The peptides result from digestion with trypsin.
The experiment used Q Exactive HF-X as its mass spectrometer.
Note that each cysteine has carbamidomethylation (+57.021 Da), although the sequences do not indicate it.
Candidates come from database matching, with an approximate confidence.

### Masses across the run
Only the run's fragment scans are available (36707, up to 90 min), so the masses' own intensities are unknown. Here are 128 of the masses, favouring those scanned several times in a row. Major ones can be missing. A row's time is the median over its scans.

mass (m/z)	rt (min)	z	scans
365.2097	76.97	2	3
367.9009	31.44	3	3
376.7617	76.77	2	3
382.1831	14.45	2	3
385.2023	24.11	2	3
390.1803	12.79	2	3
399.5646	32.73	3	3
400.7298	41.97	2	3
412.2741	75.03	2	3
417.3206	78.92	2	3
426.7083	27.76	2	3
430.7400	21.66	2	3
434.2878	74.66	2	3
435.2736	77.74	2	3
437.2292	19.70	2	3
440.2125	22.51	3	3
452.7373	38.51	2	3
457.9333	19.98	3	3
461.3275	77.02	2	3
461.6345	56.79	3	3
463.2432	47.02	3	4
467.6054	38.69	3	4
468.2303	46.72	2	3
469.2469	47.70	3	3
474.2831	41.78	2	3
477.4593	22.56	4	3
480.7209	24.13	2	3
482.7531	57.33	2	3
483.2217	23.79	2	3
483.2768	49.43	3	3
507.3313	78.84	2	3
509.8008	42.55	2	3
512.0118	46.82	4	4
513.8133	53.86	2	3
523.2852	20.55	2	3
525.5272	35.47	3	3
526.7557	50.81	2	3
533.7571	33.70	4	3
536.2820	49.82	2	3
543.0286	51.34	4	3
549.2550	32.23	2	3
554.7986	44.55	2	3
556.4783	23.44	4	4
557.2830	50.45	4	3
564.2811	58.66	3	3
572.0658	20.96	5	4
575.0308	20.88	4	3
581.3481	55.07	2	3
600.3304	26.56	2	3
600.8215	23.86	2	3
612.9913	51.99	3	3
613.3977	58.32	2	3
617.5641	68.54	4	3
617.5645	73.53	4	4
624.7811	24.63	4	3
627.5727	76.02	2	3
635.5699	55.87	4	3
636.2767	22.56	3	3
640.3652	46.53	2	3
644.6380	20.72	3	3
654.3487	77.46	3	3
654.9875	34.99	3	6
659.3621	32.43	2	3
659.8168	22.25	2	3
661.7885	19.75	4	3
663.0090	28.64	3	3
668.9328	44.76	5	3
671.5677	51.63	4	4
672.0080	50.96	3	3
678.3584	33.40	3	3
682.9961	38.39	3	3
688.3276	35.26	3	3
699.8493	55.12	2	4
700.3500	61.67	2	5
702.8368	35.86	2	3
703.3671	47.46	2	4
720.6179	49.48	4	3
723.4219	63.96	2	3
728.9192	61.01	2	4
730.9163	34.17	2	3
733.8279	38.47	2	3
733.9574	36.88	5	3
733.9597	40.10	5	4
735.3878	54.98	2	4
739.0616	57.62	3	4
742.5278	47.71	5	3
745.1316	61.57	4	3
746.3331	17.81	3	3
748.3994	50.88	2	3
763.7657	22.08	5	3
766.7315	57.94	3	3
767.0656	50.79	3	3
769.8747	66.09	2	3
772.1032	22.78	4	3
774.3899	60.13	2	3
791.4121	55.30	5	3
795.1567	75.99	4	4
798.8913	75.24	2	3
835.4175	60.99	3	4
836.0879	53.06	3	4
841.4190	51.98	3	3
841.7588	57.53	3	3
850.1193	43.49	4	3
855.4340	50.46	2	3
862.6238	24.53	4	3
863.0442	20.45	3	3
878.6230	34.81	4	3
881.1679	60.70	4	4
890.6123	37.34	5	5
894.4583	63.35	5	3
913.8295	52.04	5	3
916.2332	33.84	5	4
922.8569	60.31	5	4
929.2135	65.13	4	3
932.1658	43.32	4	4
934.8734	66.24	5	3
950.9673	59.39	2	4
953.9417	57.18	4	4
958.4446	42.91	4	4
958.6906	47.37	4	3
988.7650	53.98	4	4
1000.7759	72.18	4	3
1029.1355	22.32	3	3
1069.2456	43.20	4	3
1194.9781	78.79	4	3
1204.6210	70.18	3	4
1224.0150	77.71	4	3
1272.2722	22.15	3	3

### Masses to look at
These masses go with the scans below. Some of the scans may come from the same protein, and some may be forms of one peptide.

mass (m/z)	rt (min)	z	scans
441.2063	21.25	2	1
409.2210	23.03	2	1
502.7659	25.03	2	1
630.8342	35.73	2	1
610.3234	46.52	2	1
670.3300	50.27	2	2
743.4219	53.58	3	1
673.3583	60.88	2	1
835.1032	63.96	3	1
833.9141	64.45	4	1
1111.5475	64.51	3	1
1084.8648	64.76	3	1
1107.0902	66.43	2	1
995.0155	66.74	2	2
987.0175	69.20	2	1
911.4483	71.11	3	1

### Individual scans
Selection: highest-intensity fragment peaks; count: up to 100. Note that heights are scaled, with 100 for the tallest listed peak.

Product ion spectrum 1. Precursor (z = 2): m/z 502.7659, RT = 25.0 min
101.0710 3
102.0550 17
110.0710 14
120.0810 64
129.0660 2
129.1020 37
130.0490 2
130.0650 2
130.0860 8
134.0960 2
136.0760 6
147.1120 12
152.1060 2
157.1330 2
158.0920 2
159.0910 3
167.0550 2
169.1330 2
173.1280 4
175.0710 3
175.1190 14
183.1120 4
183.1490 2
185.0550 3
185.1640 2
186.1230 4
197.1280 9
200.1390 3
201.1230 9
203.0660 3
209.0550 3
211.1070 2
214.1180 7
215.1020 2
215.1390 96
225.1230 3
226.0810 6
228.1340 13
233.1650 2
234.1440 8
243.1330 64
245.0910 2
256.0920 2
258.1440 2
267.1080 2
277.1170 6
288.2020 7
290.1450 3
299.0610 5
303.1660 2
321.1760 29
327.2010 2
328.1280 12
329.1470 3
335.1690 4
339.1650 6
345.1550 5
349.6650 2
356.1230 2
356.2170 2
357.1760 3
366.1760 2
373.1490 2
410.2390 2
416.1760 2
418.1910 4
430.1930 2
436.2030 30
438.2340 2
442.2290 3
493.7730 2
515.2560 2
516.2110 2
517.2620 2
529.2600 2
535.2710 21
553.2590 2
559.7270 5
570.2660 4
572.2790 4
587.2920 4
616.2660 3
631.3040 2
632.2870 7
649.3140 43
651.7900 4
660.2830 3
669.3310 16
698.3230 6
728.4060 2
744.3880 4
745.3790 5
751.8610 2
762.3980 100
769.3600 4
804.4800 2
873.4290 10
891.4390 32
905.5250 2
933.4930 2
Call: LELNVDSSK - firm, 99%
Annotated peaks: 102.0550 (E immonium); 129.1020 (y1-H2O+); 130.0860 (y1-NH3+); 147.1120 (y1+); 175.0710 (internal SS); 185.0550 (internal DS-H2O); 186.1230 (internal NV-CO); 200.1390 (internal LN-CO); 203.0660 (internal DS); 214.1180 (internal NV); 215.1020 (internal VD); 215.1390 (a2+); 225.1230 (b2-H2O+); 228.1340 (internal LN); 234.1440 (y2+); 243.1330 (b2+); 303.1660 (y3-H2O+); 321.1760 (y3+); 327.2010 (internal LNV); 329.1470 (internal NVD); 339.1650 (internal ELN-H2O); 356.2170 (b3+); 357.1760 (internal ELN); 416.1760 (internal NVDS); 418.1910 (y4-H2O+); 436.2030 (y4+); 442.2290 (internal LNVD); 517.2620 (y5-H2O+); 535.2710 (y5+); 631.3040 (y6-H2O+); 632.2870 (y6-NH3+); 649.3140 (y6+); 744.3880 (y7-H2O+); 762.3980 (y7+); 873.4290 (y8-H2O+); 891.4390 (y8+)
Likely co-fragmented peptide: DHLGFQAAPGPQDR (3+), giving 175.1190 (y1+); 290.1450 (y2+); 366.1760 (b3+); 515.2560 (y4+); 570.2660 (b5+); 572.2790 (y5+); 669.3310 (y6+); 698.3230 (b6+); 769.3600 (b7+)

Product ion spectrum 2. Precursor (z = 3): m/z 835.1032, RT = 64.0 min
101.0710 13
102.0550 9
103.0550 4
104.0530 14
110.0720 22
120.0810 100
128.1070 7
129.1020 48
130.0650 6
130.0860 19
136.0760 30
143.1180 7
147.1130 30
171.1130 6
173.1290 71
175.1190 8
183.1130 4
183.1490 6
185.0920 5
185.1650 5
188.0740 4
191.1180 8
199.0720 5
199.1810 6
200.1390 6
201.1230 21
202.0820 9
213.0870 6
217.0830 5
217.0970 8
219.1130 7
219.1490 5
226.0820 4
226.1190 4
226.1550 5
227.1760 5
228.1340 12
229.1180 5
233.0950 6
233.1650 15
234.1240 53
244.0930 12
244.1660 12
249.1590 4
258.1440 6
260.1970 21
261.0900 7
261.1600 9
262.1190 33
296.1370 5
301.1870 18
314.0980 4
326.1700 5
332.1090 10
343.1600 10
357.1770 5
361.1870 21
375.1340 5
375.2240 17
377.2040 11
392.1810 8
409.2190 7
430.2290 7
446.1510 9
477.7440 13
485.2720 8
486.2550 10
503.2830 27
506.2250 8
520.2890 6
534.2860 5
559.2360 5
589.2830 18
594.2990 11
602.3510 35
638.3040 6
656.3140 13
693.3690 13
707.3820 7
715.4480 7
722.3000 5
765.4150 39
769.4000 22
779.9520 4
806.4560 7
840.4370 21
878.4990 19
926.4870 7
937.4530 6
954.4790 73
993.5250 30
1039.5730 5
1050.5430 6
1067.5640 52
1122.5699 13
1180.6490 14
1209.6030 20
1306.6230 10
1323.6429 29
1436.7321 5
Call: NFVASHIANILNSEDLYVQDLK - firm, 99%
Annotated peaks: 101.0710 (Q immonium); 102.0550 (E immonium); 110.0720 (H immonium); 120.0810 (F immonium); 129.1020 (y1-H2O+); 130.0860 (y1-NH3+); 136.0760 (Y immonium); 143.1180 (internal VA-CO); 147.1130 (y1+); 171.1130 (internal VA); 199.0720 (internal SE-H2O); 199.1810 (internal IL-CO); 200.1390 (internal NI-CO); 201.1230 (internal DL-CO); 202.0820 (internal NS); 217.0830 (internal SE); 227.1760 (internal IL); 228.1340 (internal NI); 229.1180 (internal DL); 234.1240 (a2+); 244.0930 (internal QD); 258.1440 (internal VAS); 260.1970 (y2+); 262.1190 (b2+); 296.1370 (internal ASH); 314.0980 (internal SED-H2O); 332.1090 (internal SED); 343.1600 (internal VQD); 357.1770 (internal QDL); 361.1870 (b3+); 375.2240 (y3+); 392.1810 (internal DLY); 409.2190 (internal ASHI); 446.1510 (internal NSED); 477.7440 (b9++); 485.2720 (y4-H2O+); 486.2550 (y4-NH3+); 503.2830 (y4+); 506.2250 (internal YVQD); 534.2860 (b10++); 602.3510 (y5+); 638.3040 (b6-H2O+); 656.3140 (b6+); 765.4150 (y6+); 769.4000 (b7+); 840.4370 (b8+); 878.4990 (y7+); 926.4870 (a9+); 937.4530 (b9-NH3+); 954.4790 (b9+); 993.5250 (y8+); 1039.5730 (a10+); 1050.5430 (b10-NH3+); 1067.5640 (b10+); 1122.5699 (y9+); 1180.6490 (b11+); 1209.6030 (y10+); 1306.6230 (y11-NH3+); 1323.6429 (y11+); 1436.7321 (y12+)

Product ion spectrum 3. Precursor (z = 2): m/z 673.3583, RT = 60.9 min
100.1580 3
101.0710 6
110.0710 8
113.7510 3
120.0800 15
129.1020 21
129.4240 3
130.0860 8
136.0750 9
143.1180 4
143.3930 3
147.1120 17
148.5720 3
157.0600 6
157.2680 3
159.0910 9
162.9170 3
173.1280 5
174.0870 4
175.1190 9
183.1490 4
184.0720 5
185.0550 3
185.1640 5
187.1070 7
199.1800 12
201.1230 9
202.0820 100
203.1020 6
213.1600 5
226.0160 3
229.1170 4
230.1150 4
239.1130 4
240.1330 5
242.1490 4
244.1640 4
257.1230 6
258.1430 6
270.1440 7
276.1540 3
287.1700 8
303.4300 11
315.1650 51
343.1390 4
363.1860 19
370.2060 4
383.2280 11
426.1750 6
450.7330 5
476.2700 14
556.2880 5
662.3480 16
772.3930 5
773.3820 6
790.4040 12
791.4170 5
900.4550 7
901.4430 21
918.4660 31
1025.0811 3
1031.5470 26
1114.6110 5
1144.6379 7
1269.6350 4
Call: SNLIQQWLSEK - firm, 99%
Annotated peaks: 101.0710 (Q immonium); 129.1020 (y1-H2O+); 130.0860 (y1-NH3+); 147.1120 (y1+); 159.0910 (W immonium); 173.1280 (internal LS-CO); 174.0870 (a2+); 184.0720 (b2-H2O+); 185.0550 (b2-NH3+); 201.1230 (internal LS); 202.0820 (b2+); 242.1490 (internal IQ); 257.1230 (internal QQ); 258.1430 (y2-H2O+); 276.1540 (y2+); 287.1700 (a3+); 315.1650 (b3+); 363.1860 (y3+); 370.2060 (internal IQQ); 450.7330 (y7-H2O++); 476.2700 (y4+); 556.2880 (internal IQQW); 662.3480 (y5+); 772.3930 (y6-H2O+); 773.3820 (y6-NH3+); 790.4040 (y6+); 900.4550 (y7-H2O+); 901.4430 (y7-NH3+); 918.4660 (y7+); 1031.5470 (y8+); 1144.6379 (y9+)

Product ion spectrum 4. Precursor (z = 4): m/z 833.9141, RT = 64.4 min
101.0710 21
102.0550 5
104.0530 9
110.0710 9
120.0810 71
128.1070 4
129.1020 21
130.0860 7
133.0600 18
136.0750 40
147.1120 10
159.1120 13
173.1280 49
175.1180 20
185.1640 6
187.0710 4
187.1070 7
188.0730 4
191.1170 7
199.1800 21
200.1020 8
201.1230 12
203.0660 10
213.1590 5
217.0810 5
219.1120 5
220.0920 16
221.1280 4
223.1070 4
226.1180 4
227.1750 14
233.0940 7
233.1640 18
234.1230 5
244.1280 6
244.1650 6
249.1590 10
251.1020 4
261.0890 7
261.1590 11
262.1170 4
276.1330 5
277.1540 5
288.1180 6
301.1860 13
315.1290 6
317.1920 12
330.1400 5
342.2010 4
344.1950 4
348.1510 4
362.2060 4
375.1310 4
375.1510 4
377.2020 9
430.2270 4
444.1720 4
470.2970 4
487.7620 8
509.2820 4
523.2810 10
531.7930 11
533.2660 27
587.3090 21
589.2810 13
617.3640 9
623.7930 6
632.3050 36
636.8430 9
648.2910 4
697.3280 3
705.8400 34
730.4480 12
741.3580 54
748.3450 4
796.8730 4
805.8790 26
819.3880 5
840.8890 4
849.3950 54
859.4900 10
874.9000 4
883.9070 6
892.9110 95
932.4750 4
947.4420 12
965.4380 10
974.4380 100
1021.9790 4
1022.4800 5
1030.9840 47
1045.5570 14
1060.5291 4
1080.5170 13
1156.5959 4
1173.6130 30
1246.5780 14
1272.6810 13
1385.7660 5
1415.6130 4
Call: LLDKFIEDAQVLYSSEAFPTNFRDSEAAR - firm, 99%
Annotated peaks: 101.0710 (Q immonium); 102.0550 (E immonium); 120.0810 (F immonium); 136.0750 (Y immonium); 175.1180 (y1+); 185.1640 (internal VL-CO); 187.0710 (internal DA); 191.1170 (internal AF-CO); 199.1800 (a2+); 200.1020 (internal AQ); 203.0660 (internal DS); 213.1590 (internal VL); 217.0810 (internal SE); 219.1120 (internal AF); 223.1070 (internal YS-CO); 227.1750 (b2+); 233.1640 (internal FI-CO); 234.1230 (internal NF-CO); 244.1280 (internal DK); 249.1590 (internal LY-CO); 251.1020 (internal YS); 261.1590 (internal FI); 262.1170 (internal NF); 277.1540 (internal LY); 288.1180 (internal SEA); 315.1290 (internal DAQ); 317.1920 (y3+); 342.2010 (b3+); 375.1510 (internal SSEA); 444.1720 (internal EDAQ); 470.2970 (b4+); 487.7620 (b8++); 523.2810 (b9++); 533.2660 (y5+); 587.3090 (b10++); 617.3640 (b5+); 623.7930 (y11-NH3++); 632.3050 (y11++); 636.8430 (b11++); 648.2910 (y6+); 697.3280 (y12-NH3++); 705.8400 (y12++); 730.4480 (b6+); 741.3580 (y13++); 796.8730 (y14-H2O++); 805.8790 (y14++); 840.8890 (y15-NH3++); 849.3950 (y15++); 859.4900 (b7+); 883.9070 (y16-H2O++); 892.9110 (y16++); 965.4380 (y17-H2O++); 974.4380 (y17++); 1021.9790 (y18-H2O++); 1022.4800 (y18-NH3++); 1030.9840 (y18++); 1045.5570 (b9+); 1080.5170 (y19++); 1173.6130 (b10+); 1246.5780 (y11-NH3+); 1272.6810 (b11+); 1385.7660 (b12+)

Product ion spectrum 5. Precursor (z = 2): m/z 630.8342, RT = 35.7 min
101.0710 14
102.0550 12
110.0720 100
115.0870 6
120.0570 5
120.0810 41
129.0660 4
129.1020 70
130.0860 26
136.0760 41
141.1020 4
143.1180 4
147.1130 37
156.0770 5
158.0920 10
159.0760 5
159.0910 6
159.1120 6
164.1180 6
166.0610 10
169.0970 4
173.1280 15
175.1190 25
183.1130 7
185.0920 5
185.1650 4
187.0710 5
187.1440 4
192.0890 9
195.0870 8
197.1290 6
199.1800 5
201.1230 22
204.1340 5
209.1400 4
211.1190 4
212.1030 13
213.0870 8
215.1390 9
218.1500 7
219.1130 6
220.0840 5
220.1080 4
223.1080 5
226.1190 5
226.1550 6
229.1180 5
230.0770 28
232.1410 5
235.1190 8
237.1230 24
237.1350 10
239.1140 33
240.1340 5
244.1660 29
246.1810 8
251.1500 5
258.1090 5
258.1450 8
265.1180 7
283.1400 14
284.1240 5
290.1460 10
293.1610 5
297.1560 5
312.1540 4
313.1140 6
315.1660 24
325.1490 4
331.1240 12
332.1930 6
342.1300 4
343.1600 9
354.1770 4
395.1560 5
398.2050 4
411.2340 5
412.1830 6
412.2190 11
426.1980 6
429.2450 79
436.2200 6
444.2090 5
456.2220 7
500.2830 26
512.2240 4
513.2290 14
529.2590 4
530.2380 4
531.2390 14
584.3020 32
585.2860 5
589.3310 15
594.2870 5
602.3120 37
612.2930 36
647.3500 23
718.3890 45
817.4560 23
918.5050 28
Call: GGDITVAFAPNAK - firm, 99%
Annotated peaks: 120.0810 (F immonium); 129.1020 (y1-H2O+); 130.0860 (y1-NH3+); 147.1130 (y1+); 201.1230 (y2-NH3+); 218.1500 (y2+); 230.0770 (b3+); 283.1400 (internal APN); 315.1660 (y3-NH3+); 325.1490 (b4-H2O+); 332.1930 (y3+); 343.1600 (b4+); 354.1770 (internal APNA); 411.2340 (y4-H2O+); 412.2190 (y4-NH3+); 426.1980 (b5-H2O+); 429.2450 (y4+); 444.2090 (b5+); 500.2830 (y5+); 647.3500 (y6+); 718.3890 (y7+); 817.4560 (y8+); 918.5050 (y9+)

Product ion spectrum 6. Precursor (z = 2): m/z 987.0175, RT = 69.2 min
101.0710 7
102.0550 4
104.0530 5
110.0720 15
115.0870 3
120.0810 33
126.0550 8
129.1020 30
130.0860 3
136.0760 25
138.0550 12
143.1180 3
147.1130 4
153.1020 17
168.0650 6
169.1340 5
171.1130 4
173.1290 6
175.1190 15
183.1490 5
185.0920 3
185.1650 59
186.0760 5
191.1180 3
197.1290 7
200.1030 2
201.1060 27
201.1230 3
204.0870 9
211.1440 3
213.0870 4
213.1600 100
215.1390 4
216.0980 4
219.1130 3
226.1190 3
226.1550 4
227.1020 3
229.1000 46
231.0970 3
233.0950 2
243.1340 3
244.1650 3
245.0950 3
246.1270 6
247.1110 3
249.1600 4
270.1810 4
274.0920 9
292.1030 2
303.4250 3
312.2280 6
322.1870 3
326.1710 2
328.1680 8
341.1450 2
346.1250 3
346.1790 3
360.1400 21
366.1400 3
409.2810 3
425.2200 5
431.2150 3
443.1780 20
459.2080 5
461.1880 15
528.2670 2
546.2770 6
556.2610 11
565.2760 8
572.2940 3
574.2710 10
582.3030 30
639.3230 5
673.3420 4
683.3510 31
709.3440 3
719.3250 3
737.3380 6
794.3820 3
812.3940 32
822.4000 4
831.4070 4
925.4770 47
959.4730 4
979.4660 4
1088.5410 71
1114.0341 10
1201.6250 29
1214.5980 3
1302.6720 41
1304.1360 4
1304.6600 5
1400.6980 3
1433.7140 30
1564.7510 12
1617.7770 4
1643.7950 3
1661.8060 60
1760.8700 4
Call: VIVPMMTLYLETPYFR - firm, 99%
Annotated peaks: 102.0550 (E immonium); 104.0530 (M immonium); 120.0810 (F immonium); 136.0760 (Y immonium); 169.1340 (internal VP-CO); 175.1190 (y1+); 185.1650 (a2+); 197.1290 (internal VP); 201.1060 (internal PM-CO); 213.0870 (internal ET-H2O); 213.1600 (b2+); 215.1390 (internal TL); 229.1000 (internal PM); 231.0970 (internal ET); 233.0950 (internal MT); 243.1340 (internal LE); 312.2280 (b3+); 322.1870 (y2+); 328.1680 (internal VPM); 346.1790 (internal MTL); 360.1400 (internal PMM); 409.2810 (b4+); 459.2080 (internal VPMM); 461.1880 (internal PMMT); 565.2760 (y4-NH3+); 574.2710 (internal PMMTL); 582.3030 (y4+); 683.3510 (y5+); 737.3380 (internal PMMTLY); 794.3820 (y6-H2O+); 812.3940 (y6+); 822.4000 (y13-H2O++); 831.4070 (y13++); 925.4770 (y7+); 1088.5410 (y8+); 1201.6250 (y9+); 1302.6720 (y10+); 1433.7140 (y11+); 1564.7510 (y12+); 1643.7950 (y13-H2O+); 1661.8060 (y13+); 1760.8700 (y14+)

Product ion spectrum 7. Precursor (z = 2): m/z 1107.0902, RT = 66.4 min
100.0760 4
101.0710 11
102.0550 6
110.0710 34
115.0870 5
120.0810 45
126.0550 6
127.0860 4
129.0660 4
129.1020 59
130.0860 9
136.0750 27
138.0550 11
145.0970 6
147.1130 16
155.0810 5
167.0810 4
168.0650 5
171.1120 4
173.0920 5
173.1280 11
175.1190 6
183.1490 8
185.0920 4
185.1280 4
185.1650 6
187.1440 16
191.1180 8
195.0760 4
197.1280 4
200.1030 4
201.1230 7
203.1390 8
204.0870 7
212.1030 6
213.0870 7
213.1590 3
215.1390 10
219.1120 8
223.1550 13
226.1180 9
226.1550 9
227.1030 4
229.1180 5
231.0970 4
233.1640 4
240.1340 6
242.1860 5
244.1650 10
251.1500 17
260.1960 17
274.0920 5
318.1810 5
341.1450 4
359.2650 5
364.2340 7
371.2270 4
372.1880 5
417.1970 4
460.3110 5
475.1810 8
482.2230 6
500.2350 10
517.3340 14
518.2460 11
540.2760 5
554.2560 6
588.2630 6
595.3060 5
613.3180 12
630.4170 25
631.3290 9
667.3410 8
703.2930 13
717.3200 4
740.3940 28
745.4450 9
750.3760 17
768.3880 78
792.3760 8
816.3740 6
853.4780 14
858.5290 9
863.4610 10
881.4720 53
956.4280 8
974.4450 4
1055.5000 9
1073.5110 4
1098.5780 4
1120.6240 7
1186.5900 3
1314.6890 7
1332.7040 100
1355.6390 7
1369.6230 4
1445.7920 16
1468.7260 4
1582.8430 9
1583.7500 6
Call: TLSSELHIPDFDIDLGTVLK - firm, 99%
Annotated peaks: 102.0550 (E immonium); 110.0710 (H immonium); 120.0810 (F immonium); 129.1020 (y1-H2O+); 130.0860 (y1-NH3+); 147.1130 (y1+); 171.1120 (internal LG); 173.1280 (internal LS-CO); 185.0920 (internal PD-CO); 185.1650 (internal VL-CO); 187.1440 (a2+); 197.1280 (b2-H2O+); 201.1230 (internal LS); 213.0870 (internal PD); 213.1590 (internal VL); 215.1390 (b2+); 223.1550 (internal LH-CO); 229.1180 (internal DI); 242.1860 (y2-H2O+); 251.1500 (internal LH); 260.1960 (y2+); 359.2650 (y3+); 364.2340 (internal LHI); 371.2270 (internal LGTV); 417.1970 (internal LSSE); 460.3110 (y4+); 475.1810 (internal PDFD); 500.2350 (b5-H2O+); 517.3340 (y5+); 518.2460 (b5+); 588.2630 (internal PDFDI); 613.3180 (b6-H2O+); 630.4170 (y6+); 631.3290 (b6+); 703.2930 (internal PDFDID); 740.3940 (a7+); 745.4450 (y7+); 750.3760 (b7-H2O+); 768.3880 (b7+); 792.3760 (b14++); 853.4780 (a8+); 858.5290 (y8+); 863.4610 (b8-H2O+); 881.4720 (b8+); 1098.5780 (precursor-NH3++); 1120.6240 (y10+); 1314.6890 (y12-H2O+); 1332.7040 (y12+); 1355.6390 (b12+); 1445.7920 (y13+); 1468.7260 (b13+); 1582.8430 (y14+); 1583.7500 (b14+)

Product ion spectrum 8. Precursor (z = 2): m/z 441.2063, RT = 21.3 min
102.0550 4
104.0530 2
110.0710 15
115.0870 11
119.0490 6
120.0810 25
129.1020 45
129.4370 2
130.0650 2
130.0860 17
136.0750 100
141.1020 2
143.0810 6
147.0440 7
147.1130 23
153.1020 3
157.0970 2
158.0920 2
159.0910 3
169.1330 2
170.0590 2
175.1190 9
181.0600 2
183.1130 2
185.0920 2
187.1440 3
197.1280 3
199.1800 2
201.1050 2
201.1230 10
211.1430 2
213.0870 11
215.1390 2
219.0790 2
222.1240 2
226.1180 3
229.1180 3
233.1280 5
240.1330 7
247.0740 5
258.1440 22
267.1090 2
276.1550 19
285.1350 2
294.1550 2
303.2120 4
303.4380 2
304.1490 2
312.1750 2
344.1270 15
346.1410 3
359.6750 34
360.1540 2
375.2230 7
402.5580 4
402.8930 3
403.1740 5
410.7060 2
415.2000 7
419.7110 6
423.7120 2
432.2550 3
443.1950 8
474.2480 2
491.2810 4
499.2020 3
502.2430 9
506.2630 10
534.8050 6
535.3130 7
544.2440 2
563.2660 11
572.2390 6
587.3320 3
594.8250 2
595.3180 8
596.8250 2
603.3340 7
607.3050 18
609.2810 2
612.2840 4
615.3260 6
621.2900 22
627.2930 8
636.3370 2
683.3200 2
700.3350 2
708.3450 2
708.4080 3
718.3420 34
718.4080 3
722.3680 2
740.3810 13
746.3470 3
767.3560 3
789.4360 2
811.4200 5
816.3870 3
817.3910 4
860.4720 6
Call: YPDMVEK - firm, 99%
Annotated peaks: 102.0550 (E immonium); 104.0530 (M immonium); 129.1020 (y1-H2O+); 130.0860 (y1-NH3+); 136.0750 (Y immonium); 147.1130 (y1+); 185.0920 (internal PD-CO); 201.1230 (internal VE-CO); 213.0870 (internal PD); 219.0790 (internal DM-CO); 229.1180 (internal VE); 233.1280 (a2+); 247.0740 (internal DM); 258.1440 (y2-H2O+); 276.1550 (y2+); 344.1270 (internal PDM); 346.1410 (internal DMV); 359.6750 (y6++); 375.2230 (y3+); 443.1950 (internal PDMV); 506.2630 (y4+); 572.2390 (internal PDMVE); 621.2900 (y5+); 700.3350 (y6-H2O+); 718.3420 (y6+)
Likely co-fragmented peptide: AAITSYEK (2+), giving 143.0810 (b2+); 607.3050 (b6+); 627.2930 (y5+); 740.3810 (y6+); 811.4200 (y7+)

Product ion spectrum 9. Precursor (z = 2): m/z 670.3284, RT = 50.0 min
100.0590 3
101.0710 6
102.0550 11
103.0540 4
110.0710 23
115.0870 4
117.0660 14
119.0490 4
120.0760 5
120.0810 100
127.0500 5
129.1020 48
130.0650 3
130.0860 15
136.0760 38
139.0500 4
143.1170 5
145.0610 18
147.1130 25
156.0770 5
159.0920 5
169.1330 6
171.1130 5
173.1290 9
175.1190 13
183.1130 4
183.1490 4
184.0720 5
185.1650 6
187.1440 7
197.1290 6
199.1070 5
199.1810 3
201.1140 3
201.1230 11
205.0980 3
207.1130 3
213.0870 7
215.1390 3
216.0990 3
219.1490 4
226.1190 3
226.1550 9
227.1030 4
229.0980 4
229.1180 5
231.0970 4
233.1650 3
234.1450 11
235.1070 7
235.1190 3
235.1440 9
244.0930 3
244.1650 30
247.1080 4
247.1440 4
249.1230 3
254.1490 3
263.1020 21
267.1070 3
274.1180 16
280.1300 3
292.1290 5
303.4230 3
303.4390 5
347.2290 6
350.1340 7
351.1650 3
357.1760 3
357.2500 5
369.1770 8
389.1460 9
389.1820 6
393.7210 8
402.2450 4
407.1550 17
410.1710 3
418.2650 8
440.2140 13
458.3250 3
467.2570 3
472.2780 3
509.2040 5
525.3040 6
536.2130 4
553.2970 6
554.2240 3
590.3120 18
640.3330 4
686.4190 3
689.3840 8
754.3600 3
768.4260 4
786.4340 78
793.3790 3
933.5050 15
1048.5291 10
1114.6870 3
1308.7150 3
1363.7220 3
Call: GSFDFPVGDAISK - firm, 99%
Annotated peaks: 117.0660 (a2+); 120.0810 (F immonium); 127.0500 (b2-H2O+); 129.1020 (y1-H2O+); 130.0860 (y1-NH3+); 145.0610 (b2+); 147.1130 (y1+); 169.1330 (internal PV-CO); 173.1290 (internal IS-CO); 183.1130 (internal IS-H2O); 197.1290 (internal PV); 201.1230 (internal IS); 207.1130 (internal SF-CO); 234.1450 (y2+); 235.1070 (internal SF); 244.0930 (internal GDA); 254.1490 (internal PVG); 263.1020 (internal FD); 274.1180 (b3-H2O+); 292.1290 (b3+); 347.2290 (y3+); 350.1340 (internal SFD); 357.1760 (internal GDAI); 369.1770 (internal PVGD); 389.1460 (b4-H2O+); 393.7210 (y8++); 407.1550 (b4+); 410.1710 (internal FDF); 418.2650 (y4+); 440.2140 (internal PVGDA); 467.2570 (y9++); 536.2130 (b5-H2O+); 553.2970 (internal PVGDAI); 554.2240 (b5+); 590.3120 (y6+); 689.3840 (y7+); 768.4260 (y8-H2O+); 786.4340 (y8+); 933.5050 (y9+); 1048.5291 (y10+)

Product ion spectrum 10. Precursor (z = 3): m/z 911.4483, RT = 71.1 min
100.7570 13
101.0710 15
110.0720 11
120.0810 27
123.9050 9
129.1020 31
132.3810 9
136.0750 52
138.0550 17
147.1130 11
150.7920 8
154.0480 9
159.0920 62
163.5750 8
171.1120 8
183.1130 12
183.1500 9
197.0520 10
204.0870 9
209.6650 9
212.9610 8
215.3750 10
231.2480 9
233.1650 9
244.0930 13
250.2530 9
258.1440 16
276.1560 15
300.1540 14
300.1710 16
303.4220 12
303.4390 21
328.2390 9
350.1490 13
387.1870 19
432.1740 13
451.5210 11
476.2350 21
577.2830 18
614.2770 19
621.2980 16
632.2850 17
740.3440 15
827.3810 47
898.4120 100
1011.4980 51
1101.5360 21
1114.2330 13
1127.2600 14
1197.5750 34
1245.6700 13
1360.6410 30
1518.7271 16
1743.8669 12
Call: STQDTVVALDALSAYWIASYTAEEK - firm, 99%
Annotated peaks: 101.0710 (Q immonium); 129.1020 (y1-H2O+); 136.0750 (Y immonium); 147.1130 (y1+); 159.0920 (W immonium); 171.1120 (internal VA); 244.0930 (internal QD); 258.1440 (y2-H2O+); 276.1560 (y2+); 300.1540 (internal ALD); 300.1710 (internal WI); 350.1490 (internal YW); 387.1870 (y3-H2O+); 432.1740 (b4+); 476.2350 (y4+); 577.2830 (y5+); 614.2770 (b6-H2O+); 632.2850 (b6+); 740.3440 (y6+); 827.3810 (y7+); 898.4120 (y8+); 1011.4980 (y9+); 1101.5360 (b11+); 1197.5750 (y10+); 1360.6410 (y11+); 1518.7271 (y13+)

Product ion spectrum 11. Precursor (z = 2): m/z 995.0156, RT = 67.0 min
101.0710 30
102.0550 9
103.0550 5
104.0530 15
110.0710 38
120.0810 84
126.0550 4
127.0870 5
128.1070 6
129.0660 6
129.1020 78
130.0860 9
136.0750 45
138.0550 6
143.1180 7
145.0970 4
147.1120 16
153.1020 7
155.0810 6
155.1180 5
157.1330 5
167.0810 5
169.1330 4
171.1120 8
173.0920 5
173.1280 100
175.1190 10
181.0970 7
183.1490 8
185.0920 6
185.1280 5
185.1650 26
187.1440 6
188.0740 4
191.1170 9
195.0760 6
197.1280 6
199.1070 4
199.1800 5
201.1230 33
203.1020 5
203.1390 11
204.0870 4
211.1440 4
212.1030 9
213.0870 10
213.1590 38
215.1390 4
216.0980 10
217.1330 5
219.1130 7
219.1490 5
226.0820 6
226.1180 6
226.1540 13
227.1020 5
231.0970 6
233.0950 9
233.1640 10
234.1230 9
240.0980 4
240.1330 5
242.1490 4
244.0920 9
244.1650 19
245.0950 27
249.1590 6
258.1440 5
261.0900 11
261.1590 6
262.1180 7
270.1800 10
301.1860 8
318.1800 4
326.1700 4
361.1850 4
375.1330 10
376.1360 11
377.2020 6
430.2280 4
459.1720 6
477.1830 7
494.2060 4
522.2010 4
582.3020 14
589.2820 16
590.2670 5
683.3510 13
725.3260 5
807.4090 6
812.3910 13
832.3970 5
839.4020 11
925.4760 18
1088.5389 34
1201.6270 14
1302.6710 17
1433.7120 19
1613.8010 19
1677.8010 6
Relative to scan 6, the neutral mass is about 16.00 Da heavier. Recurring here: scan 6's y4+, y5+, y6+, y7+, y8+, y9+, y10+ and y11+. Moved by the same mass, divided by the ion's charge: scan 6's y13+ to 1677.8010, y13++ to 839.4020.
Call: VIVPM(ox)MTLYLETPYFR - firm, 98%
Annotated peaks: 102.0550 (E immonium); 104.0530 (M immonium); 120.0810 (F immonium); 136.0750 (Y immonium); 175.1190 (y1+); 185.1650 (a2+); 213.1590 (b2+); 376.1360 (internal PM(ox)M); 477.1830 (internal PM(ox)MT); 582.3020 (y4+); 590.2670 (internal PM(ox)MTL); 683.3510 (y5+); 807.4090 (y13-CH4SO++); 812.3910 (y6+); 839.4020 (y13++); 925.4760 (y7+); 1088.5389 (y8+); 1201.6270 (y9+); 1302.6710 (y10+); 1433.7120 (y11+); 1613.8010 (y13-CH4SO+); 1677.8010 (y13+)

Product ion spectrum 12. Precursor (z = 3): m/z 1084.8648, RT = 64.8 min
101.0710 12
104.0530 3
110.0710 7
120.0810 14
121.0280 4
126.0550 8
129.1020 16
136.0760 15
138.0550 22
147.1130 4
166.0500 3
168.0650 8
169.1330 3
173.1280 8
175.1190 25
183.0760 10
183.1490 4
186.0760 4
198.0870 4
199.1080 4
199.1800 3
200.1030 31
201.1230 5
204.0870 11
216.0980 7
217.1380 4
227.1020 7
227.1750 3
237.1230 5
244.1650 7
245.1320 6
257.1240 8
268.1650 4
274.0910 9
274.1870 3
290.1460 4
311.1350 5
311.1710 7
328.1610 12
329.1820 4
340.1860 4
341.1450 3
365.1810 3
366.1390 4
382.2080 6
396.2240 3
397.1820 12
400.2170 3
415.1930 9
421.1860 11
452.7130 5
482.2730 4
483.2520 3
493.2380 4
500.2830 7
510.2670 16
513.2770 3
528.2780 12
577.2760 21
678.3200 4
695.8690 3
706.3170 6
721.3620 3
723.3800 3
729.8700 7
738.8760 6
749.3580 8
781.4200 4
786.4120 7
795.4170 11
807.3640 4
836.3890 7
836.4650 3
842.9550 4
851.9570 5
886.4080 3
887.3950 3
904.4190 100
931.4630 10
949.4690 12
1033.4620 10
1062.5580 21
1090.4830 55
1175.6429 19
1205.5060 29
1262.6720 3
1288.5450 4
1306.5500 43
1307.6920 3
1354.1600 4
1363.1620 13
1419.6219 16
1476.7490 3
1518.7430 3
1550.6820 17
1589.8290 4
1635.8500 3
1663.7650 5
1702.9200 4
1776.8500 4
Call: AQQSLPELSNHASILIMLTDGEPTEGVMDR - firm, 99%
Annotated peaks: 101.0710 (Q immonium); 104.0530 (M immonium); 110.0710 (H immonium); 173.1280 (internal SL-CO); 175.1190 (y1+); 183.0760 (b2-NH3+); 198.0870 (internal QS-H2O); 199.1080 (internal PT); 199.1800 (internal IL-CO); 200.1030 (b2+); 201.1230 (internal SL); 216.0980 (internal QS); 217.1380 (internal IM-CO); 227.1020 (internal PE); 227.1750 (internal IL); 245.1320 (internal IM); 257.1240 (internal QQ); 290.1460 (y2+); 311.1350 (b3-NH3+); 311.1710 (internal QSL-H2O); 328.1610 (b3+); 329.1820 (internal QSL); 340.1860 (internal LPE); 397.1820 (b4-H2O+); 415.1930 (b4+); 421.1860 (y3+); 452.7130 (y8++); 500.2830 (a5+); 510.2670 (b5-H2O+); 528.2780 (b5+); 577.2760 (y5+); 678.3200 (internal PELSNH); 706.3170 (y6+); 729.8700 (b14-H2O++); 738.8760 (b14++); 786.4120 (b15-H2O++); 795.4170 (b15++); 807.3640 (y7+); 842.9550 (b16-H2O++); 851.9570 (b16++); 886.4080 (y8-H2O+); 887.3950 (y8-NH3+); 904.4190 (y8+); 1033.4620 (y9+); 1090.4830 (y10+); 1205.5060 (y11+); 1288.5450 (y12-H2O+); 1306.5500 (y12+); 1354.1600 (y25-H2O++); 1363.1620 (y25++); 1476.7490 (b14+); 1518.7430 (y28-NH3++); 1550.6820 (y14+); 1589.8290 (b15+); 1663.7650 (y15+); 1702.9200 (b16+); 1776.8500 (y16+)

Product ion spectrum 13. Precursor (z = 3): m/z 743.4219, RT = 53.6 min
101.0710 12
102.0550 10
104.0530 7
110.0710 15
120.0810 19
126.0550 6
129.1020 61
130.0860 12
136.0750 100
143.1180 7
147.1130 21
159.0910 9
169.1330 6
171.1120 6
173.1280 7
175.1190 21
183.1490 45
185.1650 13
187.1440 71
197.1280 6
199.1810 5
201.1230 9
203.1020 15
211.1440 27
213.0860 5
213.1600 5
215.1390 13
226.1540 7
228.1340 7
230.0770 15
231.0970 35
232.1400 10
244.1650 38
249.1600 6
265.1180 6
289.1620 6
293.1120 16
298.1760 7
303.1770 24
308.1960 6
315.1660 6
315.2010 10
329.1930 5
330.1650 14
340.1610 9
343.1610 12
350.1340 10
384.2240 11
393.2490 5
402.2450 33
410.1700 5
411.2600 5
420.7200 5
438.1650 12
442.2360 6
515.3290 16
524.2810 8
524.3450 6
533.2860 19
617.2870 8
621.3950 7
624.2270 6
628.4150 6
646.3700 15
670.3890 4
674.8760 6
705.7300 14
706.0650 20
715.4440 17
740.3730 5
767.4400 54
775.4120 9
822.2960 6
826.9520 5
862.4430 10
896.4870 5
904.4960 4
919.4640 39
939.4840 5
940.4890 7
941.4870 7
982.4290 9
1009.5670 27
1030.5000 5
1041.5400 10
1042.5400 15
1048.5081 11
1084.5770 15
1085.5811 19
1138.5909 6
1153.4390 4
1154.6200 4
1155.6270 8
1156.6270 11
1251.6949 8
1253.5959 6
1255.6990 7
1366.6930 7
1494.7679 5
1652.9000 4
Call: LPPLSLLKLDNQEPGGQIAPK - good, 90%
Annotated peaks: 101.0710 (Q immonium); 102.0550 (E immonium); 129.1020 (y1-H2O+); 130.0860 (y1-NH3+); 147.1130 (y1+); 183.1490 (a2+); 211.1440 (b2+); 226.1540 (y2-H2O+); 244.1650 (y2+); 298.1760 (y3-NH3+); 308.1960 (b3+); 315.2010 (y3+); 340.1610 (internal PGGQ); 343.1610 (internal LDN); 384.2240 (y8++); 411.2600 (y4-NH3+); 524.2810 (internal PGGQIA); 524.3450 (internal PLSLL); 621.3950 (b6+); 670.3890 (y7+); 705.7300 (y20+++); 706.0650 (y20+++ 13C); 767.4400 (y8+); 896.4870 (y9+); 904.4960 (y17++); 1009.5670 (y19++); 1138.5909 (y11+); 1366.6930 (y13+)

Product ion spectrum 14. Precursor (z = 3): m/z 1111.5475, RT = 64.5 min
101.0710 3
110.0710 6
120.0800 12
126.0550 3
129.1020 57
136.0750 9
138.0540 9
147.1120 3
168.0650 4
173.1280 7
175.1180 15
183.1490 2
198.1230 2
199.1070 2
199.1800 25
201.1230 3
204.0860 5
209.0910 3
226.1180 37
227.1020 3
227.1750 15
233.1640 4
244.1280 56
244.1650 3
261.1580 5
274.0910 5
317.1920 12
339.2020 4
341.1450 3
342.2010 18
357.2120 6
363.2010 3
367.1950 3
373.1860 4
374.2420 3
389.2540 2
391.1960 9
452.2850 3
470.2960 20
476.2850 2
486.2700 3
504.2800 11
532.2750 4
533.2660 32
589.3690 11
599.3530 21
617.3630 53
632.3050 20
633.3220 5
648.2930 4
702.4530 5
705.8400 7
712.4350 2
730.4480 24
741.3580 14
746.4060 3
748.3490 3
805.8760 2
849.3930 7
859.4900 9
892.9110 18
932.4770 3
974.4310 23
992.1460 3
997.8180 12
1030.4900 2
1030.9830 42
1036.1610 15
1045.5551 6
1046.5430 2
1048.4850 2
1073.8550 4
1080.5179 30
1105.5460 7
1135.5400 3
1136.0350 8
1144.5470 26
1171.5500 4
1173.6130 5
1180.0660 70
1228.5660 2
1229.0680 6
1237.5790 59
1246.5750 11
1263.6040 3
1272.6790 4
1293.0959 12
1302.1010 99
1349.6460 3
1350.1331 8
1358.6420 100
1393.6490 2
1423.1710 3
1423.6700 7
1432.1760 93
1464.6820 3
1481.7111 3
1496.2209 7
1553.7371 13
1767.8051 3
The same neutral mass as scan 4, in a different charge state and at about the same time. Recurring here: that scan's y11++, y12++, y13++, y14++, y15++, y16++, y18++ and y19++.
Call: LLDKFIEDAQVLYSSEAFPTNFRDSEAAR - firm, 99%
Annotated peaks: 101.0710 (Q immonium); 120.0800 (F immonium); 136.0750 (Y immonium); 175.1180 (y1+); 199.1070 (internal PT); 199.1800 (a2+); 227.1750 (b2+); 233.1640 (internal FI-CO); 244.1280 (internal DK); 261.1580 (internal FI); 317.1920 (y3+); 342.2010 (b3+); 357.2120 (b6-NH3++); 389.2540 (internal KFI); 391.1960 (internal DKF); 452.2850 (b4-H2O+); 470.2960 (b4+); 504.2800 (internal LDKF); 533.2660 (y5+); 589.3690 (a5+); 599.3530 (b5-H2O+); 617.3630 (b5+); 632.3050 (y11++); 648.2930 (y6+); 702.4530 (a6+); 705.8400 (y12++); 712.4350 (b6-H2O+); 730.4480 (b6+); 741.3580 (y13++); 805.8760 (y14++); 849.3930 (y15++); 859.4900 (b7+); 892.9110 (y16++); 997.8180 (y26+++); 1030.9830 (y18++); 1036.1610 (y27+++); 1045.5551 (b9+); 1048.4850 (y9-NH3+); 1073.8550 (y28+++); 1080.5179 (y19++); 1105.5460 (precursor-H2O+++); 1135.5400 (y20-H2O++); 1136.0350 (y20-NH3++); 1144.5470 (y20++); 1171.5500 (y21-NH3++); 1173.6130 (b10+); 1180.0660 (y21++); 1228.5660 (y22-H2O++); 1229.0680 (y22-NH3++); 1237.5790 (y22++); 1246.5750 (y11-NH3+); 1263.6040 (y11+); 1272.6790 (b11+); 1293.0959 (y23-H2O++); 1302.1010 (y23++); 1349.6460 (y24-H2O++); 1350.1331 (y24-NH3++); 1358.6420 (y24++); 1393.6490 (y12-NH3+); 1423.1710 (y25-H2O++); 1423.6700 (y25-NH3++); 1432.1760 (y25++); 1464.6820 (y13-NH3+); 1481.7111 (y13+); 1496.2209 (y26++); 1553.7371 (y27++)

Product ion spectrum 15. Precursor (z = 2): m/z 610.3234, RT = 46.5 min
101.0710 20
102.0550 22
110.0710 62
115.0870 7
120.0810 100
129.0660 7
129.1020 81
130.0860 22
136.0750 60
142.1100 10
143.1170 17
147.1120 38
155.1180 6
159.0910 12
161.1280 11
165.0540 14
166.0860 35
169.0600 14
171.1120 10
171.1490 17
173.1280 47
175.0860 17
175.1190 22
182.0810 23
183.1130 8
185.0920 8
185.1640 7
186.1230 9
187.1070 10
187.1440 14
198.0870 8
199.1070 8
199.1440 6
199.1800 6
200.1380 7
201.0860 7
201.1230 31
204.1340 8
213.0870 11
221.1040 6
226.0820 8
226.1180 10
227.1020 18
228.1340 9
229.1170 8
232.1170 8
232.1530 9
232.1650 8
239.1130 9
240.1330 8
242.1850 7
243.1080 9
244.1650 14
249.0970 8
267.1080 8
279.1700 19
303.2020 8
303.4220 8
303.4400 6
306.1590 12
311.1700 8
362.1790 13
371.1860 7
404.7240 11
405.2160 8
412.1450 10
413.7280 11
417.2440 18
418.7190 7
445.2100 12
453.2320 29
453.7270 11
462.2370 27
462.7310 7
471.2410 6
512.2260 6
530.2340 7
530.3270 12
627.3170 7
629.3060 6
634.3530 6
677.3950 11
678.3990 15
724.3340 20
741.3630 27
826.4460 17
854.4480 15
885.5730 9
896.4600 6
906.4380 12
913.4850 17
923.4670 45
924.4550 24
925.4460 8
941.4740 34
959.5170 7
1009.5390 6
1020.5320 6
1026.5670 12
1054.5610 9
Call: QNIRDNISLF - firm, 99%
Annotated peaks: 101.0710 (a1+); 120.0810 (F immonium); 166.0860 (y1+); 226.0820 (b2-NH3+); 243.1080 (b2+); 279.1700 (y2+); 362.1790 (b6-H2O++); 371.1860 (b6++); 418.7190 (b7-H2O++); 462.2370 (b8-H2O++); 462.7310 (b8-NH3++); 471.2410 (b8++); 627.3170 (b5+); 724.3340 (b6-NH3+); 741.3630 (b6+); 826.4460 (a7+); 854.4480 (b7+); 913.4850 (a8+); 923.4670 (b8-H2O+); 924.4550 (b8-NH3+); 941.4740 (b8+); 1026.5670 (a9+); 1054.5610 (b9+)

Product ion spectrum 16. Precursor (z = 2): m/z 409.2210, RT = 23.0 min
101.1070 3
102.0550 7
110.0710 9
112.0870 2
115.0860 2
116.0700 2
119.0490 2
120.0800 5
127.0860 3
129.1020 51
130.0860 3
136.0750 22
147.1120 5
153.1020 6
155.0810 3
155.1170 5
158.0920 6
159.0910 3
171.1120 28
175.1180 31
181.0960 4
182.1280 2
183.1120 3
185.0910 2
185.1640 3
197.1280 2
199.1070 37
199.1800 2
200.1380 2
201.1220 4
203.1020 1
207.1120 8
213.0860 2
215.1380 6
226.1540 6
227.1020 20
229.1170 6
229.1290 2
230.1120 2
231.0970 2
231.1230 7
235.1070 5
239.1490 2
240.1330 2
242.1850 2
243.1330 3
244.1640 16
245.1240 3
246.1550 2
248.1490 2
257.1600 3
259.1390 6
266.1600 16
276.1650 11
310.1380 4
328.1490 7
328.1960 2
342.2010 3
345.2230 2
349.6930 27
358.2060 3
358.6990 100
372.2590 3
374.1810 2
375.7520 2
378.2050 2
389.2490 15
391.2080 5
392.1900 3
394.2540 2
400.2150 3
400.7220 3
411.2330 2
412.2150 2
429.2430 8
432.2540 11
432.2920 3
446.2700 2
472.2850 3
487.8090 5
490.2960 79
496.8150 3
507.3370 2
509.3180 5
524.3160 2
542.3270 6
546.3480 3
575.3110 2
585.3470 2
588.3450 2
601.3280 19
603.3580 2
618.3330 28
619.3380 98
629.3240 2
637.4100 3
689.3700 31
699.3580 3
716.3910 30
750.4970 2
Call: TPETLTR - good, 90%
Annotated peaks: 102.0550 (E immonium); 112.0870 (R-NH3 immonium); 158.0920 (y1-NH3+); 171.1120 (a2+); 175.1180 (y1+); 181.0960 (b2-H2O+); 197.1280 (internal TL-H2O); 199.1070 (b2+); 203.1020 (internal ET-CO); 213.0860 (internal ET-H2O); 215.1380 (internal TL); 227.1020 (internal PE); 231.0970 (internal ET); 259.1390 (y2-NH3+); 276.1650 (y2+); 310.1380 (b3-H2O+); 328.1490 (b3+); 349.6930 (y6-H2O++); 358.6990 (y6++); 389.2490 (y3+); 400.2150 (precursor-H2O++); 472.2850 (y4-H2O+); 490.2960 (y4+); 601.3280 (y5-H2O+); 619.3380 (y5+); 699.3580 (y6-NH3+); 716.3910 (y6+)

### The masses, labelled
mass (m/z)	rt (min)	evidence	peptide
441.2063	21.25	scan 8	YPDMVEK
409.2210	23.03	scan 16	TPETLTR
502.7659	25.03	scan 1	LELNVDSSK
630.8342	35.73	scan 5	GGDITVAFAPNAK
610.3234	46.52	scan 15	QNIRDNISLF
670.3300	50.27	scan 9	GSFDFPVGDAISK
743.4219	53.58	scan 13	LPPLSLLKLDNQEPGGQIAPK
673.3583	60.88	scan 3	SNLIQQWLSEK
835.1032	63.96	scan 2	NFVASHIANILNSEDLYVQDLK
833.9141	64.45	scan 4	LLDKFIEDAQVLYSSEAFPTNFRDSEAAR
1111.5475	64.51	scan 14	LLDKFIEDAQVLYSSEAFPTNFRDSEAAR
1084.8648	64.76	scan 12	AQQSLPELSNHASILIMLTDGEPTEGVMDR
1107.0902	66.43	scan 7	TLSSELHIPDFDIDLGTVLK
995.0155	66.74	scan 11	VIVPM(ox)MTLYLETPYFR
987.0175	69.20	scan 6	VIVPMMTLYLETPYFR
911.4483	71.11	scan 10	STQDTVVALDALSAYWIASYTAEEK